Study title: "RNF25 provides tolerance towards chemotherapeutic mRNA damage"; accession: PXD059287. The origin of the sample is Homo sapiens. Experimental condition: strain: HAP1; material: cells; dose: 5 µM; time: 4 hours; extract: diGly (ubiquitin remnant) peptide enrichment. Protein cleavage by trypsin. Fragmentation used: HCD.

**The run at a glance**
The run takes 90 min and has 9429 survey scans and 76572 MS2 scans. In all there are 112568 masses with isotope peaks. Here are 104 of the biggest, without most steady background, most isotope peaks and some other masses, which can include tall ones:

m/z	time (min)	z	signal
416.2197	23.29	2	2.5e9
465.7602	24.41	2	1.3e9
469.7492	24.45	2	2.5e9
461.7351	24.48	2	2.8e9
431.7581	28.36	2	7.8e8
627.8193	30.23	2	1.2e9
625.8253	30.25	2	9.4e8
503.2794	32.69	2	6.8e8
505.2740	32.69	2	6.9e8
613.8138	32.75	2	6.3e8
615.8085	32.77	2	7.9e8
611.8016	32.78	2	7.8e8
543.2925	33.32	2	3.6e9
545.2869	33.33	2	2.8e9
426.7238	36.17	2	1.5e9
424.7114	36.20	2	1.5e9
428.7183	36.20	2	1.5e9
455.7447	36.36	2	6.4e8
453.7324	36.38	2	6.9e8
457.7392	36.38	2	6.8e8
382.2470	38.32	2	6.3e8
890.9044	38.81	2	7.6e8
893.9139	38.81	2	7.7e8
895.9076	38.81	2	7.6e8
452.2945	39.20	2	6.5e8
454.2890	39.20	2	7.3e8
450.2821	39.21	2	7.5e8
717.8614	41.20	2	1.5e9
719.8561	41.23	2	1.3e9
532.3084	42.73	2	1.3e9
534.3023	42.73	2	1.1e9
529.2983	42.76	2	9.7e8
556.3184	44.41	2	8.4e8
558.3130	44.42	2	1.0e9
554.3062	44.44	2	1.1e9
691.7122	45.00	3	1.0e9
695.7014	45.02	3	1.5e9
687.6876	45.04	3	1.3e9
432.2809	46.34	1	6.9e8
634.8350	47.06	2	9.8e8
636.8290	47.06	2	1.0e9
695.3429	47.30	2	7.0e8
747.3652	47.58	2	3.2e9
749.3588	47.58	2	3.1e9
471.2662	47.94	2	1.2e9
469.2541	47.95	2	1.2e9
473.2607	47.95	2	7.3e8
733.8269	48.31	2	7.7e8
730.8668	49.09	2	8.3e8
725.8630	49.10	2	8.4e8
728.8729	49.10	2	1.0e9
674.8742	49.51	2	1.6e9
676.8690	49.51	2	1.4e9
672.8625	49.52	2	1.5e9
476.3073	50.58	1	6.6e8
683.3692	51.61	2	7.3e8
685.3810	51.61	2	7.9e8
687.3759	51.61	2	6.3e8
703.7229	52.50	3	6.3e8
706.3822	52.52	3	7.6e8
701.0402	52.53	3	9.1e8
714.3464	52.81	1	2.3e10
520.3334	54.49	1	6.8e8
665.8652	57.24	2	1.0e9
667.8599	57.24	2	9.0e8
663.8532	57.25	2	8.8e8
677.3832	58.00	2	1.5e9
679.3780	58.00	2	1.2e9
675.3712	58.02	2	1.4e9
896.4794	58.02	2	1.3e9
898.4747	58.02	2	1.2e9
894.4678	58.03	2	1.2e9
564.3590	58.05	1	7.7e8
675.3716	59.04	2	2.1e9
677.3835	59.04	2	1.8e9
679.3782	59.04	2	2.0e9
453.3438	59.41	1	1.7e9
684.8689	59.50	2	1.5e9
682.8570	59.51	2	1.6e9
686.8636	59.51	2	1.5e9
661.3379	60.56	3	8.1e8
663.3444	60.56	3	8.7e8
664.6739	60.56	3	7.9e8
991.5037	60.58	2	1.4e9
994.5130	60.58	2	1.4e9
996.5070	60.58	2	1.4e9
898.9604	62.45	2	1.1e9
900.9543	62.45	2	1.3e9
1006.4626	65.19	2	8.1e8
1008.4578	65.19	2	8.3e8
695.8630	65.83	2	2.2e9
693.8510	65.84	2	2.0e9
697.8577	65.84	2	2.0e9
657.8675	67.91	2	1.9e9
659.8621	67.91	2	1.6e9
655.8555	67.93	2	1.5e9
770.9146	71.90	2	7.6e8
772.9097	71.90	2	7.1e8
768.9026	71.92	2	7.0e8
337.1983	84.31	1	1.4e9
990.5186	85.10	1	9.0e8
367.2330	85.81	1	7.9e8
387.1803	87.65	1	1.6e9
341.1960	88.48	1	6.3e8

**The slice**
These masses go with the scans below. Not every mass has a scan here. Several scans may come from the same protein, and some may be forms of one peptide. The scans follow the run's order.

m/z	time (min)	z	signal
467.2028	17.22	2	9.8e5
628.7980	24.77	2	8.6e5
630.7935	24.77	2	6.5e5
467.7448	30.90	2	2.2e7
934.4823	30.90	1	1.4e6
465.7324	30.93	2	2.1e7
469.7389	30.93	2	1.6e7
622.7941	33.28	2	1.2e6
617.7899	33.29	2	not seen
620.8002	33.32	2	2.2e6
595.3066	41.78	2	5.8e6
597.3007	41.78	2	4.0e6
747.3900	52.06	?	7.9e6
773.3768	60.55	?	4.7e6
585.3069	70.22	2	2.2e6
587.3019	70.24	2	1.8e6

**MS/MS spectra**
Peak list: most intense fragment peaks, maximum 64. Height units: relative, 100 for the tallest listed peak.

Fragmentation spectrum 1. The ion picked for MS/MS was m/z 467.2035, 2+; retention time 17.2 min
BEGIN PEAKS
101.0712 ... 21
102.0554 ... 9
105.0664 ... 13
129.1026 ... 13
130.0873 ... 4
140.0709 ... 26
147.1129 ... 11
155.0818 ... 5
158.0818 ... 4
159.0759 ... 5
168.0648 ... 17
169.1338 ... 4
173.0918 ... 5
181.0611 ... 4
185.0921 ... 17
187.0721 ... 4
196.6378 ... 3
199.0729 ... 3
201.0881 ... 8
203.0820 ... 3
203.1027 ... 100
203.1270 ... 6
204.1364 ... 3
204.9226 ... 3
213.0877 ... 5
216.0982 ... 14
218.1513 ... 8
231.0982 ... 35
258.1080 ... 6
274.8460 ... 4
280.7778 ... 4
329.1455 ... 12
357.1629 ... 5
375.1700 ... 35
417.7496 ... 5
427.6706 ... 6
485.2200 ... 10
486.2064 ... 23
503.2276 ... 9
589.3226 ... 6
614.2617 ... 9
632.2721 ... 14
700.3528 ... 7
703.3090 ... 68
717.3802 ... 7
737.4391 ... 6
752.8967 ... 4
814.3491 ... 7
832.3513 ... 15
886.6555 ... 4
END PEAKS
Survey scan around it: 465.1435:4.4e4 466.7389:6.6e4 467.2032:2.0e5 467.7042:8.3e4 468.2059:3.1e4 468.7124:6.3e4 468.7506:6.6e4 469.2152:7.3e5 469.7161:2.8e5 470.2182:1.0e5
Hits:
  TEAEQC[+125.0477]K: strong
Protein: U5 small nuclear ribonucleoprotein 200 kDa helicase (SNRNP200, O75643)
Annotated peaks:
  101.07 Q immonium
  102.06 E immonium
  129.10 y1-18
  130.09 y1-17
  147.11 y1
  173.09 int. EA-28
  201.09 int. EA
  203.10 a2
  213.09 b2-18
  231.10 b2
  258.11 int. EQ
  329.15 int. AEQ
  375.17 y2
  485.22 y3-18
  486.21 y3-17
  503.23 y3
  614.26 y4-18
  632.27 y4
  703.31 y5
  832.35 y6

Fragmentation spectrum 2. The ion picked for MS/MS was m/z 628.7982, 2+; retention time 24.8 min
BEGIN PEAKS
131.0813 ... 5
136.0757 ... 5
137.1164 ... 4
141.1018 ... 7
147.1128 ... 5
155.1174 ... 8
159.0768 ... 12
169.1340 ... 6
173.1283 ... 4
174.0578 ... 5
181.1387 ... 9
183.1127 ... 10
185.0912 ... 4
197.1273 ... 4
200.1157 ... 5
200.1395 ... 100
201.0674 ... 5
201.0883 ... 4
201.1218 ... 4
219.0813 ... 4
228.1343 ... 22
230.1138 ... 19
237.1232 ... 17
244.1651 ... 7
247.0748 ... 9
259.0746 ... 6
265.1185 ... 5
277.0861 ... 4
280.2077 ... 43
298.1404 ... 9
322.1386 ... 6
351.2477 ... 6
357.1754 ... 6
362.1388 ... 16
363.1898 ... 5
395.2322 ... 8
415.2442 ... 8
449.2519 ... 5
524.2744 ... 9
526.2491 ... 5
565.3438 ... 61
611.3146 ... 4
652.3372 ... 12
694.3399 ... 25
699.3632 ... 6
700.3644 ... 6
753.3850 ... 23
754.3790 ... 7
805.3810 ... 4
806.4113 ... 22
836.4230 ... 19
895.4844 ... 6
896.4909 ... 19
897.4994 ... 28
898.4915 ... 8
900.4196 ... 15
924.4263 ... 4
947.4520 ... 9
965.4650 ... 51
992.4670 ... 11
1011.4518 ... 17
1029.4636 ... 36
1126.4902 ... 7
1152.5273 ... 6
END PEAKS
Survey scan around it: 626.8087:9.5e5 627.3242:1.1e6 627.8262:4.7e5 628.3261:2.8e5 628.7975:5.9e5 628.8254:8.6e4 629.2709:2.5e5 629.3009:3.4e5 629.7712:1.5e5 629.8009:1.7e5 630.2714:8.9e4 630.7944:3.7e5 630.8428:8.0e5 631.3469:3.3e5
Hits:
  NIEM[Oxidation]TQEDVR[Label:13C(6)]: very strong
Protein: U5 small nuclear ribonucleoprotein 200 kDa helicase (SNRNP200, O75643)
Annotated peaks:
  181.14 y1
  200.14 a2
  228.13 b2
  280.21 y2
  357.18 b3
  395.23 y3
  524.27 y4
  652.34 y5
  753.39 y6
  836.42 y7-64
  900.42 y7
  965.47 y8-64
  1011.45 y8-18
  1029.46 y8

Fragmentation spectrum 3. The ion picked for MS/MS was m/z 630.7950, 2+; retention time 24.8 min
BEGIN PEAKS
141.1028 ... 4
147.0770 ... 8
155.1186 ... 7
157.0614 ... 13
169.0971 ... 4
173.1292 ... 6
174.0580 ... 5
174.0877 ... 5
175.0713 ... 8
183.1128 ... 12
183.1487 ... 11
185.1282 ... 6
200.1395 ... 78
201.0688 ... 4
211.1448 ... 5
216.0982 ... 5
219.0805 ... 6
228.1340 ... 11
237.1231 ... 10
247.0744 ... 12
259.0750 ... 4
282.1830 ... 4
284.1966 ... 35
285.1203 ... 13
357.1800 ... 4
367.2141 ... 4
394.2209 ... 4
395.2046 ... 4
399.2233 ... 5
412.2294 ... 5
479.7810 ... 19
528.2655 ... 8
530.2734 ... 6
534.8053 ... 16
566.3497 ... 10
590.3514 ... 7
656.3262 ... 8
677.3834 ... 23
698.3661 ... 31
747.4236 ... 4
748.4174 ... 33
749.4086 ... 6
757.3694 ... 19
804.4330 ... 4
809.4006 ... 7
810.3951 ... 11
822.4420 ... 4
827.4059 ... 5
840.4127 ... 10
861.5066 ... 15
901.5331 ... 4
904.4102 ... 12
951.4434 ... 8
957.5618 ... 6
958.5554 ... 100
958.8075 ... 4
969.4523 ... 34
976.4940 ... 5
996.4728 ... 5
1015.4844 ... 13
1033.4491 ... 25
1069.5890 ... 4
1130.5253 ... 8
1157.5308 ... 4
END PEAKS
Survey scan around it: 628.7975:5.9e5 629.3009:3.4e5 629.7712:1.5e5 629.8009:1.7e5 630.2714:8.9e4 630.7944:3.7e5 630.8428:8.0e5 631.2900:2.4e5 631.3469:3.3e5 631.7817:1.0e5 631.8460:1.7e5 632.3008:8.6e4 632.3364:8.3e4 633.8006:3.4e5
Relative to scan 2, this peptide measures about 3.99 Da heavier. The peaks in common include that scan's b2 and b3. Shifted by that mass: that scan's y1 to 185.13, y2 to 284.20, y3 to 399.22, y4 to 528.27, y5 to 656.33.
Hits:
  NIEM[Oxidation]TQEDVR[Label:13C(6)15N(4)]: very strong
Protein: U5 small nuclear ribonucleoprotein 200 kDa helicase (SNRNP200, O75643)
Annotated peaks:
  185.13 y1
  200.14 a2
  228.13 b2
  284.20 y2
  357.18 b3
  399.22 y3
  528.27 y4
  656.33 y5
  757.37 y6
  840.41 y7-64
  904.41 y7
  969.45 y8-64
  1033.45 y8

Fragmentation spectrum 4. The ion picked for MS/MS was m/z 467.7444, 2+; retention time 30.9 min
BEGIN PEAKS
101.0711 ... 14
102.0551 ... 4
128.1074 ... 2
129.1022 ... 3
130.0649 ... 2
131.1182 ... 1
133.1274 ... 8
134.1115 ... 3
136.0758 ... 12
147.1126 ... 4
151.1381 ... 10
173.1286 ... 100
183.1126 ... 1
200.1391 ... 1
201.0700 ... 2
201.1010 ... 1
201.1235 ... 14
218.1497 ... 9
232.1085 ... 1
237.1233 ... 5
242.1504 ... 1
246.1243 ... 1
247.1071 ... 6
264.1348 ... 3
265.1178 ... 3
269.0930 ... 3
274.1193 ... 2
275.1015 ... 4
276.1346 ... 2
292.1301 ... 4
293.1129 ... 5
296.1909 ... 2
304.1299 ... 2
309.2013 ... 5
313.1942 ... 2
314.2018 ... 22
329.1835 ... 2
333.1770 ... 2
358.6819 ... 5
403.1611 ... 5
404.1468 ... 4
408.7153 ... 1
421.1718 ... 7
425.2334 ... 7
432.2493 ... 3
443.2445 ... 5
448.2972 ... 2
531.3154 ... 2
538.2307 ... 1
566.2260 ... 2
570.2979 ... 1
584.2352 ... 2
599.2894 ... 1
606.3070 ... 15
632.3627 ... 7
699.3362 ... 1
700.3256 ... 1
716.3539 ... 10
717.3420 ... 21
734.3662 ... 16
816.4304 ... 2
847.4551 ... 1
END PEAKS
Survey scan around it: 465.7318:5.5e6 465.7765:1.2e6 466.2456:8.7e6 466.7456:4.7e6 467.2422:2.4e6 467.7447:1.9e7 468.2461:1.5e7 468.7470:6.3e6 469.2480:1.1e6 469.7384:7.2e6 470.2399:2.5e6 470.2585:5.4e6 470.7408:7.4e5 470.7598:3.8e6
Hits:
  SLQYEYK[Label:2H(4)]: very strong
Protein: U5 small nuclear ribonucleoprotein 200 kDa helicase (SNRNP200, O75643)
Annotated peaks:
  101.07 Q immonium
  102.06 E immonium
  133.13 y1-18
  134.11 y1-17
  136.08 Y immonium
  151.14 y1
  173.13 a2
  183.11 b2-18
  201.12 b2
  242.15 int. LQ
  264.13 int. QY-28
  265.12 int. YE-28
  275.10 int. YE-18
  292.13 int. QY
  293.11 int. YE
  296.19 y2-18
  314.20 y2
  329.18 b3
  358.68 y5-18^2
  403.16 int. QYE-18
  421.17 int. QYE
  425.23 y3-18
  443.24 y3
  584.24 int. QYEY
  606.31 y4
  716.35 y5-18
  717.34 y5-17
  734.37 y5
  847.46 y6

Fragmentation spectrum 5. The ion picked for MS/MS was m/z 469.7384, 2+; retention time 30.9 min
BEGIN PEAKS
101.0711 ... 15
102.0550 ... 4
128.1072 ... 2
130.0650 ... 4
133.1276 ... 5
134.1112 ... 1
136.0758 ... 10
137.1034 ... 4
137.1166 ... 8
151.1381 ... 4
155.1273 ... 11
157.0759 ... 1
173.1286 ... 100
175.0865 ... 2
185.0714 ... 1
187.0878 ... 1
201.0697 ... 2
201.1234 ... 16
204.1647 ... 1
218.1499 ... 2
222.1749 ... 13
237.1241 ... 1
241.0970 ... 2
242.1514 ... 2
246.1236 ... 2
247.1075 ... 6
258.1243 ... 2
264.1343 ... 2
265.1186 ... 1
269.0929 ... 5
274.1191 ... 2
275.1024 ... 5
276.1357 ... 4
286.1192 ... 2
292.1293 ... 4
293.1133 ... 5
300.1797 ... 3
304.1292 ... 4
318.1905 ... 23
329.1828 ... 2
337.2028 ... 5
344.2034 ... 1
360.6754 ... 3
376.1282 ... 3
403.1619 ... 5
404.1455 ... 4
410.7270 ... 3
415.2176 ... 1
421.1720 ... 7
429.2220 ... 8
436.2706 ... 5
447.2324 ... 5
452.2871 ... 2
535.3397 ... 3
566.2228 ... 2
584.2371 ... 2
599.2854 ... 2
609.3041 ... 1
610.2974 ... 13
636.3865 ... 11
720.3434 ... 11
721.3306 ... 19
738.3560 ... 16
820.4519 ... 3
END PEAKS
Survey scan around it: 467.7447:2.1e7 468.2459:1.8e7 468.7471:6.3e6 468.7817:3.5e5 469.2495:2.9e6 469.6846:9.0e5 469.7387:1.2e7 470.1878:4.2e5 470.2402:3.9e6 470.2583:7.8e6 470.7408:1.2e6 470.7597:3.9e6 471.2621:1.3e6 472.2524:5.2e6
Compared with scan 4, this peptide measures about 3.99 Da heavier. The peaks in common include that scan's b2 and b3. Shifted by that mass: scan 4's y1 to 155.13, y2 to 318.19, y3 to 447.23, y4 to 610.30, y5 to 738.36.
Hits:
  SLQYEYK[Label:13C(6)15N(2)]: very strong
Protein: U5 small nuclear ribonucleoprotein 200 kDa helicase (SNRNP200, O75643)
Annotated peaks:
  101.07 Q immonium
  102.06 E immonium
  136.08 Y immonium
  137.12 y1-18
  155.13 y1
  173.13 a2
  201.12 b2
  242.15 int. LQ
  264.13 int. QY-28
  265.12 int. YE-28
  275.10 int. YE-18
  292.13 int. QY
  293.11 int. YE
  300.18 y2-18
  318.19 y2
  329.18 b3
  360.68 y5-18^2
  403.16 int. QYE-18
  421.17 int. QYE
  429.22 y3-18
  447.23 y3
  584.24 int. QYEY
  610.30 y4
  720.34 y5-18
  721.33 y5-17
  738.36 y5

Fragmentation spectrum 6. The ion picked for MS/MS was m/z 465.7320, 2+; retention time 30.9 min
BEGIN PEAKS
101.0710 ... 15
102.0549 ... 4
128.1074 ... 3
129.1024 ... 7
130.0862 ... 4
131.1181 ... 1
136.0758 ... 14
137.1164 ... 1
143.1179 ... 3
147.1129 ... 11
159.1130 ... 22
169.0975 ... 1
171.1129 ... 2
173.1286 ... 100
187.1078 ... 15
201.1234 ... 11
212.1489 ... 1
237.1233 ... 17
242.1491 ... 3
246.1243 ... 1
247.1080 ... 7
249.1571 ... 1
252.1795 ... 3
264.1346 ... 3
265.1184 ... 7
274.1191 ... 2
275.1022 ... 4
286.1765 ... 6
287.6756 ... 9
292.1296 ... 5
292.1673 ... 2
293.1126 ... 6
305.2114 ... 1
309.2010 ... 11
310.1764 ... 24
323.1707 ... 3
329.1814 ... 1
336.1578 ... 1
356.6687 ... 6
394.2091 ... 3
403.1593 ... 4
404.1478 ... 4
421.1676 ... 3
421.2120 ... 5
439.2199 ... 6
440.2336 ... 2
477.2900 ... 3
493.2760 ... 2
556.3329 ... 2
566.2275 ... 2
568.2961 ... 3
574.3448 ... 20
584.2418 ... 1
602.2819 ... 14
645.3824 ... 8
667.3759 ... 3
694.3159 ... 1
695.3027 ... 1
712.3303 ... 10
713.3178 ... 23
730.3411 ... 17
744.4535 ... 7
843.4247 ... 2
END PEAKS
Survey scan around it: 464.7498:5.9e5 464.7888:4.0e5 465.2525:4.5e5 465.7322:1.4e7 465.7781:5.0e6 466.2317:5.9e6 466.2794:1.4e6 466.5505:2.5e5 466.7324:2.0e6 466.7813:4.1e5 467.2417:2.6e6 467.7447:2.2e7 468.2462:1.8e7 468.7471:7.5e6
Compared with scan 4, the neutral mass is about 4.02 Da lighter. Shared peaks include that scan's b2 and b3. Moved by the same mass: scan 4's y1 to 147.11, y2 to 310.18, y3 to 439.22, y4 to 602.28, y5 to 730.34.
Hits:
  SLQYEYK: very strong
Protein: U5 small nuclear ribonucleoprotein 200 kDa helicase (SNRNP200, O75643)
Annotated peaks:
  101.07 Q immonium
  102.05 E immonium
  129.10 y1-18
  130.09 y1-17
  136.08 Y immonium
  147.11 y1
  173.13 a2
  201.12 b2
  242.15 int. LQ
  264.13 int. QY-28
  265.12 int. YE-28
  275.10 int. YE-18
  292.13 int. QY
  292.17 y2-18
  293.11 int. YE
  310.18 y2
  329.18 b3
  356.67 y5-18^2
  421.21 y3-18
  439.22 y3
  602.28 y4
  712.33 y5-18
  713.32 y5-17
  730.34 y5
  843.42 y6

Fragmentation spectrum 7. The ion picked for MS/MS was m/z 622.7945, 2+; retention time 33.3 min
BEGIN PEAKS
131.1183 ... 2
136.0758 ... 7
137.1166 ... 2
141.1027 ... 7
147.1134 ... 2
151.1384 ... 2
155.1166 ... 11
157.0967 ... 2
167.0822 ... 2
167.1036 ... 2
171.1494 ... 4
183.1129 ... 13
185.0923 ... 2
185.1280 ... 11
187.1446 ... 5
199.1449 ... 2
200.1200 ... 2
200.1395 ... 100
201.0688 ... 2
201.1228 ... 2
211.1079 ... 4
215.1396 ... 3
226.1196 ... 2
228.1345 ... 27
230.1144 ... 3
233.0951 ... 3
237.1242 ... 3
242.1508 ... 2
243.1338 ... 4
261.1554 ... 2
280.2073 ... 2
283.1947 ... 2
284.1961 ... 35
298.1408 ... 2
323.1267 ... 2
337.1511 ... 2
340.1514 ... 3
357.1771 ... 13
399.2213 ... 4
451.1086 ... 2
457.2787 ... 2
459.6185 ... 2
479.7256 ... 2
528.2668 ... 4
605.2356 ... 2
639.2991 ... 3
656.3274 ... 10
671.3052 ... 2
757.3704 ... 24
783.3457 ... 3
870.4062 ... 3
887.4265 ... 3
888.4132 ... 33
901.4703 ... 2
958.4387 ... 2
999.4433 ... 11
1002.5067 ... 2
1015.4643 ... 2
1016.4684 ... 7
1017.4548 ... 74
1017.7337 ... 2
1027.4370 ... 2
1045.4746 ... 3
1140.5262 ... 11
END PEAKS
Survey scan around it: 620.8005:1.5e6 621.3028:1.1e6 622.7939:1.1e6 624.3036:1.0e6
Against scan 3, this peptide measures about 16.00 Da lighter. The peaks in common include that scan's b2, b3, y1, y2, y3, y4, y5 and y6. Shifted by that mass: that scan's y7 to 888.41, y8 to 1017.45.
Hits:
  NIEMTQEDVR[Label:13C(6)15N(4)]: very strong
Protein: U5 small nuclear ribonucleoprotein 200 kDa helicase (SNRNP200, O75643)
Annotated peaks:
  185.13 y1
  200.14 a2
  211.11 b2-17
  215.14 int. IE-28
  228.13 b2
  230.11 int. TQ
  233.10 int. MT
  243.13 int. IE
  284.20 y2
  340.15 b3-17
  357.18 b3
  399.22 y3
  528.27 y4
  639.30 y5-17
  656.33 y5
  757.37 y6
  870.41 y7-18
  888.41 y7
  999.44 y8-18
  1017.45 y8

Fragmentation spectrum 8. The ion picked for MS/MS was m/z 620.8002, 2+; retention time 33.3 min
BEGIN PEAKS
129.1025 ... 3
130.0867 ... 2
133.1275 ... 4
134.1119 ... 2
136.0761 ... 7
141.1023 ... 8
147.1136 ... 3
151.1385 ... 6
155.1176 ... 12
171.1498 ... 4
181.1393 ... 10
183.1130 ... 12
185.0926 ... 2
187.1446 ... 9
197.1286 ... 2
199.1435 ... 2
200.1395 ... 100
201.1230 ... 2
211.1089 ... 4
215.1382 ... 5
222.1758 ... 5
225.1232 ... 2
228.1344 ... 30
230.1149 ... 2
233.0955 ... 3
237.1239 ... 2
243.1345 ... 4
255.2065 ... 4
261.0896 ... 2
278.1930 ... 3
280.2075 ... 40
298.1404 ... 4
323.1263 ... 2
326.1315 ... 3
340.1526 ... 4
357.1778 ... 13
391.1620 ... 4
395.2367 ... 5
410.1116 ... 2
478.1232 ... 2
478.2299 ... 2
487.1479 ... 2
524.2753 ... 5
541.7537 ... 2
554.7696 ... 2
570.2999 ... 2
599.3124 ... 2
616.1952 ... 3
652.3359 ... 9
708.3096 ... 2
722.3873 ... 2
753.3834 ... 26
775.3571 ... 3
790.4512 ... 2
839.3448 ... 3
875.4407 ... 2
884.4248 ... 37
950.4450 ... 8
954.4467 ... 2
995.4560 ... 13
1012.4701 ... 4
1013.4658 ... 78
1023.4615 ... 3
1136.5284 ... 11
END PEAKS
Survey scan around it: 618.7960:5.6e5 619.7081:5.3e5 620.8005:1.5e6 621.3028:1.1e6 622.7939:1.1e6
Compared with scan 2, the neutral mass is about 16.00 Da lighter. Recurring here: scan 2's b2, b3, y1, y2, y3, y4, y5 and y6. Moved by the same mass: that scan's y7 to 884.42, y8 to 1013.47.
Hits:
  NIEMTQEDVR[Label:13C(6)]: very strong
Protein: U5 small nuclear ribonucleoprotein 200 kDa helicase (SNRNP200, O75643)
Annotated peaks:
  181.14 y1
  200.14 a2
  211.11 b2-17
  215.14 int. IE-28
  225.12 int. IE-18
  228.13 b2
  230.11 int. TQ
  233.10 int. MT
  243.13 int. IE
  261.09 int. EM
  280.21 y2
  340.15 b3-17
  357.18 b3
  395.24 y3
  524.28 y4
  554.77 y9-18^2
  652.34 y5
  753.38 y6
  884.42 y7
  995.46 y8-18
  1013.47 y8

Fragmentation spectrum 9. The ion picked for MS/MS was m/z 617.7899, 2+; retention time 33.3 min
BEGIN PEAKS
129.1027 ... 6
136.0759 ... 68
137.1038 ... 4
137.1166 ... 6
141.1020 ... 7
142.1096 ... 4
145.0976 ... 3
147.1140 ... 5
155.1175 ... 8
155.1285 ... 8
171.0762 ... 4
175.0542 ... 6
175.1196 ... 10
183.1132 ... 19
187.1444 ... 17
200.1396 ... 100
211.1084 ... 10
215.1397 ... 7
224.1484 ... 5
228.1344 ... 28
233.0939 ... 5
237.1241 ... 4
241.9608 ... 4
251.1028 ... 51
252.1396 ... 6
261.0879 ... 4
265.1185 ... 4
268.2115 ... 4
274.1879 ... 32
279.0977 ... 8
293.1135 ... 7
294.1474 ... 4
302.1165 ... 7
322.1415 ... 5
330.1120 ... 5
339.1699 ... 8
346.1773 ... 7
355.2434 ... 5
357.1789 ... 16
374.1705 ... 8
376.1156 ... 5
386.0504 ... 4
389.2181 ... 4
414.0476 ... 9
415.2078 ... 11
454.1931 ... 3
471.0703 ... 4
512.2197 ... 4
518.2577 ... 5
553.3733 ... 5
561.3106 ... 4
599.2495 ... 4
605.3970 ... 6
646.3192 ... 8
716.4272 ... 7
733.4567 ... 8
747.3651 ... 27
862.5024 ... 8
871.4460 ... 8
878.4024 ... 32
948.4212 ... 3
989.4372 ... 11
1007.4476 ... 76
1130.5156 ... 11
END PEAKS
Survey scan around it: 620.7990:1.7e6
Compared with scan 8, the neutral mass is about 6.02 Da lighter. The peaks in common include scan 8's b2 and b3. Shifted by that mass: scan 8's y1 to 175.12, y2 to 274.19, y3 to 389.22, y4 to 518.26, y5 to 646.32.
Hits:
  NIEMTQEDVR: very strong
Protein: U5 small nuclear ribonucleoprotein 200 kDa helicase (SNRNP200, O75643)
Annotated peaks:
  175.12 y1
  200.14 a2
  211.11 b2-17
  228.13 b2
  233.09 int. MT
  274.19 y2
  339.17 b3-18
  357.18 b3
  389.22 y3
  518.26 y4
  646.32 y5
  747.37 y6
  878.40 y7
  989.44 y8-18
  1007.45 y8

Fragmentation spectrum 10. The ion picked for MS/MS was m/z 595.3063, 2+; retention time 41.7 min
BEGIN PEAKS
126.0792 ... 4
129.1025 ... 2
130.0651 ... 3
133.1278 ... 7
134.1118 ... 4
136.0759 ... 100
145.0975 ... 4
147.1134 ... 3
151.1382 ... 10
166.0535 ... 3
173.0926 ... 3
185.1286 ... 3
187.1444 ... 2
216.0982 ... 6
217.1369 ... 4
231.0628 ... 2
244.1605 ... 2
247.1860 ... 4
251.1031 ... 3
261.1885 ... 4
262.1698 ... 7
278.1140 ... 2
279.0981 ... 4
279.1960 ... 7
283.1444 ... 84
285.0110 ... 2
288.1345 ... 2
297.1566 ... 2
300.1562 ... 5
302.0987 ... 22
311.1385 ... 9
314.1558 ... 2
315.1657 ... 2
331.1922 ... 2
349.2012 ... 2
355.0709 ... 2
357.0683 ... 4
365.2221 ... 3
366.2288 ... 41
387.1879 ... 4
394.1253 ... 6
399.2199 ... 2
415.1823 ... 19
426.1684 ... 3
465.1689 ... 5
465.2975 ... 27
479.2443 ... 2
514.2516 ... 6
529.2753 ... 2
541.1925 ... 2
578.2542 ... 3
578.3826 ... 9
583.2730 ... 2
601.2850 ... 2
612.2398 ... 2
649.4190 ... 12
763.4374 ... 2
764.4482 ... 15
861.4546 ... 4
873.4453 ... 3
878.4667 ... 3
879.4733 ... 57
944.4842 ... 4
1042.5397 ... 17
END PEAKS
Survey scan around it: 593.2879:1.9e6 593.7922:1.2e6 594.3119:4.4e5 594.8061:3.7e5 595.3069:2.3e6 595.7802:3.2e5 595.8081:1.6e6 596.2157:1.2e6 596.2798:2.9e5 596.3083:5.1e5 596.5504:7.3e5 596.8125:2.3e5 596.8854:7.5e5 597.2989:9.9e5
Hits:
  FYDDAIVSQK[Label:2H(4)]: very strong
Protein: U5 small nuclear ribonucleoprotein 200 kDa helicase (SNRNP200, O75643)
Annotated peaks:
  133.13 y1-18
  134.11 y1-17
  136.08 Y immonium
  151.14 y1
  185.13 int. AI
  216.10 int. SQ
  231.06 int. DD
  251.10 int. YD-28
  261.19 y2-18
  262.17 y2-17
  279.10 int. YD
  279.20 y2
  283.14 a2
  297.16 int. VSQ-18
  300.16 int. DAI
  302.10 int. DDA
  311.14 b2
  315.17 int. VSQ
  349.20 y3-17
  366.23 y3
  394.13 int. YDD
  415.18 int. DDAI
  426.17 b3
  465.30 y4
  541.19 b4
  578.38 y5
  612.24 b5
  649.42 y6
  764.45 y7
  861.45 y8-18
  879.47 y8
  1042.54 y9

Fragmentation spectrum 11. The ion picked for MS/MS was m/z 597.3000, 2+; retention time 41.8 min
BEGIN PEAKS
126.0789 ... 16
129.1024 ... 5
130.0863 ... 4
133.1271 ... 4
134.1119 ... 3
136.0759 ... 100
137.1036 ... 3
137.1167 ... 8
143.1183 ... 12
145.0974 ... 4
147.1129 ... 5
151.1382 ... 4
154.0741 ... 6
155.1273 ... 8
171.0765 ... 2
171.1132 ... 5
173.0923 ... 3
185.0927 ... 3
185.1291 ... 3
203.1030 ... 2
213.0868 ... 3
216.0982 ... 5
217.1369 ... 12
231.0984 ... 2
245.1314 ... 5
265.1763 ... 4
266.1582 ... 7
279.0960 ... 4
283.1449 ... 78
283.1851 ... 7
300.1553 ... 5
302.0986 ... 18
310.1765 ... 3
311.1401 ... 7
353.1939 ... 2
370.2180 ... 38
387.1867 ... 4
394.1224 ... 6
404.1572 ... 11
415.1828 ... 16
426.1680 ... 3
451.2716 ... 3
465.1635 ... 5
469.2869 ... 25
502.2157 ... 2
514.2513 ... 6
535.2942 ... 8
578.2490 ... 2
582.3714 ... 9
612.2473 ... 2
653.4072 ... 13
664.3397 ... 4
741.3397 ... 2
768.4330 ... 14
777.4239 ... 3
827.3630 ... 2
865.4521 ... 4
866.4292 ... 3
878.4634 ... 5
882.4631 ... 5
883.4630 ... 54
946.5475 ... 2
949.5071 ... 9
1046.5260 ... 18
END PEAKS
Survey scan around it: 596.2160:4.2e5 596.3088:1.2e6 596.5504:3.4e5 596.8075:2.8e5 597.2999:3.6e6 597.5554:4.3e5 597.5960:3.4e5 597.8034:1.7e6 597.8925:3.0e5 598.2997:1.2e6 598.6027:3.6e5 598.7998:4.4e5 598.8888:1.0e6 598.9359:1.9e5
Compared with scan 10, the neutral mass is about 3.99 Da heavier. Recurring here: that scan's b2 and b3. Moved by the same mass: that scan's y1 to 155.13, y2 to 283.19, y3 to 370.22, y4 to 469.29, y5 to 582.37.
Hits:
  FYDDAIVSQK[Label:13C(6)15N(2)]: very strong
Protein: U5 small nuclear ribonucleoprotein 200 kDa helicase (SNRNP200, O75643)
Annotated peaks:
  136.08 Y immonium
  137.12 y1-18
  155.13 y1
  185.13 int. AI
  216.10 int. SQ
  265.18 y2-18
  266.16 y2-17
  279.10 int. YD
  283.14 a2
  283.19 y2
  300.16 int. DAI
  302.10 int. DDA
  311.14 b2
  353.19 y3-17
  370.22 y3
  394.12 int. YDD
  415.18 int. DDAI
  426.17 b3
  451.27 y4-18
  465.16 int. YDDA
  469.29 y4
  582.37 y5
  653.41 y6
  768.43 y7
  865.45 y8-18
  866.43 y8-17
  883.46 y8
  1046.53 y9

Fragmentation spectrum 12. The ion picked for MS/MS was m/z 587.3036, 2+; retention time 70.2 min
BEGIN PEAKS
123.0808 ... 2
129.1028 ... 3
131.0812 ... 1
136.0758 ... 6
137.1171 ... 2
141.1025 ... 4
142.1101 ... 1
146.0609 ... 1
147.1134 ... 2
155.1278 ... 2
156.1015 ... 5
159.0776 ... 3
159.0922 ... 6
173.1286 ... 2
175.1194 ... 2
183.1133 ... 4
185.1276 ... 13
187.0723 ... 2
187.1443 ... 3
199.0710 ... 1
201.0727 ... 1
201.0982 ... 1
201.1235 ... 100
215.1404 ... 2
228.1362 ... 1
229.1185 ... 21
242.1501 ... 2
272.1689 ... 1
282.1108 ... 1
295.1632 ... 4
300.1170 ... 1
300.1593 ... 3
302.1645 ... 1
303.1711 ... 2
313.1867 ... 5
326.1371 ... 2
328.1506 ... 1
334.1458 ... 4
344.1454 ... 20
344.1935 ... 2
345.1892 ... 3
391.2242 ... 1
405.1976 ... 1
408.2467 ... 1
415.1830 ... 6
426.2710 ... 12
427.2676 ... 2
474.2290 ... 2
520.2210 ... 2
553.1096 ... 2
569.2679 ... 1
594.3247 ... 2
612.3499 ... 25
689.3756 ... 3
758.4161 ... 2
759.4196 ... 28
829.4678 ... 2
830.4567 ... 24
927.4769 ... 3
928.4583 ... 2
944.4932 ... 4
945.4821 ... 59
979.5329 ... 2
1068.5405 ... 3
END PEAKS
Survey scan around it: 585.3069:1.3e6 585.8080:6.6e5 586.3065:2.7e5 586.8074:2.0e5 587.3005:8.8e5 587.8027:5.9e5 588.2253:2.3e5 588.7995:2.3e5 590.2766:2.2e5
Hits:
  DIDAFWLQR[Label:13C(6)15N(4)]: very strong
Protein: U5 small nuclear ribonucleoprotein 200 kDa helicase (SNRNP200, O75643)
Annotated peaks:
  159.08 int. DA-28
  159.09 W immonium
  185.13 y1
  187.07 int. DA
  201.12 a2
  229.12 b2
  242.15 int. LQ
  313.19 y2
  326.14 b3-18
  344.15 b3
  415.18 b4
  426.27 y3
  520.22 int. DAFW
  612.35 y4
  759.42 y5
  830.46 y6
  927.48 y7-18
  928.46 y7-17
  945.48 y7

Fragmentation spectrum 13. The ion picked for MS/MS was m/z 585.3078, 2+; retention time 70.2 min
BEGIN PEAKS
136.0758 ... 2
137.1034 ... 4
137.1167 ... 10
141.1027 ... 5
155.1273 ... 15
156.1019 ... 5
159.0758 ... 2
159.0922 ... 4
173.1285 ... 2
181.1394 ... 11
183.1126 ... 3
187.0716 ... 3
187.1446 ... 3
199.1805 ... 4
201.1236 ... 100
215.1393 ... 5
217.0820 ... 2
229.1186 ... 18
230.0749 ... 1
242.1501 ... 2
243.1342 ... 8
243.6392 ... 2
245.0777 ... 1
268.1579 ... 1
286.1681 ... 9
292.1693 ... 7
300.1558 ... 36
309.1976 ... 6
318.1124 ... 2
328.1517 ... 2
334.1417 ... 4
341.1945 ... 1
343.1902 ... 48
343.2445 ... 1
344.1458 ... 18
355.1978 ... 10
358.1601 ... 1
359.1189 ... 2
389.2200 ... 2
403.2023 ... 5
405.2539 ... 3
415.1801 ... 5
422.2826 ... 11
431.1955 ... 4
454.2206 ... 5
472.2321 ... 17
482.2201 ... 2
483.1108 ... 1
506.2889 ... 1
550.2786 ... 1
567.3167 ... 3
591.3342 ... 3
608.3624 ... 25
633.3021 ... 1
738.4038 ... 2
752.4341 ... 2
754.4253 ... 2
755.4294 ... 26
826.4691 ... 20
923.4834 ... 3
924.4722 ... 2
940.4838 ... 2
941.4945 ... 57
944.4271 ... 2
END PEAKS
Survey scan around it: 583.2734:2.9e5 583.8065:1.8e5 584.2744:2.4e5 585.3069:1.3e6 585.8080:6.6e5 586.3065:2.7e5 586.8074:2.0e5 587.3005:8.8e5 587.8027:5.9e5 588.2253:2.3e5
Relative to scan 12, this peptide measures about 3.99 Da lighter. The peaks in common include scan 12's b2, b3 and b4. Moved by the same mass: scan 12's y1 to 181.14, y2 to 309.20, y3 to 422.28, y4 to 608.36, y5 to 755.43.
Hits:
  DIDAFWLQR[Label:13C(6)]: very strong
Protein: U5 small nuclear ribonucleoprotein 200 kDa helicase (SNRNP200, O75643)
Annotated peaks:
  159.08 int. DA-28
  159.09 W immonium
  181.14 y1
  187.07 int. DA
  201.12 a2
  229.12 b2
  242.15 int. LQ
  292.17 y2-17
  300.16 int. IDA
  309.20 y2
  334.14 int. DAF
  344.15 b3
  405.25 y3-17
  415.18 b4
  422.28 y3
  591.33 y4-17
  608.36 y4
  738.40 y5-17
  755.43 y5
  826.47 y6
  923.48 y7-18
  924.47 y7-17
  941.49 y7

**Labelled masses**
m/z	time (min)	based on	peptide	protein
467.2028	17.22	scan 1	TEAEQC[+125.0477]K	SNRNP200
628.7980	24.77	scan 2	NIEM[Oxidation]TQEDVR[Label:13C(6)]	SNRNP200
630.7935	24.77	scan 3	NIEM[Oxidation]TQEDVR[Label:13C(6)15N(4)]	SNRNP200
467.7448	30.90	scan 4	SLQYEYK[Label:2H(4)]	SNRNP200
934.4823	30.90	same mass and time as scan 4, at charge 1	SLQYEYK[Label:2H(4)]	SNRNP200
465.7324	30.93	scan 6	SLQYEYK	SNRNP200
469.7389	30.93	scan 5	SLQYEYK[Label:13C(6)15N(2)]	SNRNP200
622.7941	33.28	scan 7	NIEMTQEDVR[Label:13C(6)15N(4)]	SNRNP200
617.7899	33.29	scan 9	NIEMTQEDVR	SNRNP200
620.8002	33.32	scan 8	NIEMTQEDVR[Label:13C(6)]	SNRNP200
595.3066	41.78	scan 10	FYDDAIVSQK[Label:2H(4)]	SNRNP200
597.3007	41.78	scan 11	FYDDAIVSQK[Label:13C(6)15N(2)]	SNRNP200
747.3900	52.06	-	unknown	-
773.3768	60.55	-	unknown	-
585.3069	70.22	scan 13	DIDAFWLQR[Label:13C(6)]	SNRNP200
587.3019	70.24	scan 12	DIDAFWLQR[Label:13C(6)15N(4)]	SNRNP200

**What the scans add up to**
- Scans 1, 2, 3, 4, 5, 6, 7, 8, 9, 10, 11, 12 and 13: 5 peptides of U5 small nuclear ribonucleoprotein 200 kDa helicase (SNRNP200, O75643). These scans cover residues 8-14, 262-270, 275-284, 638-647 and 764-770 of its 2136 residues.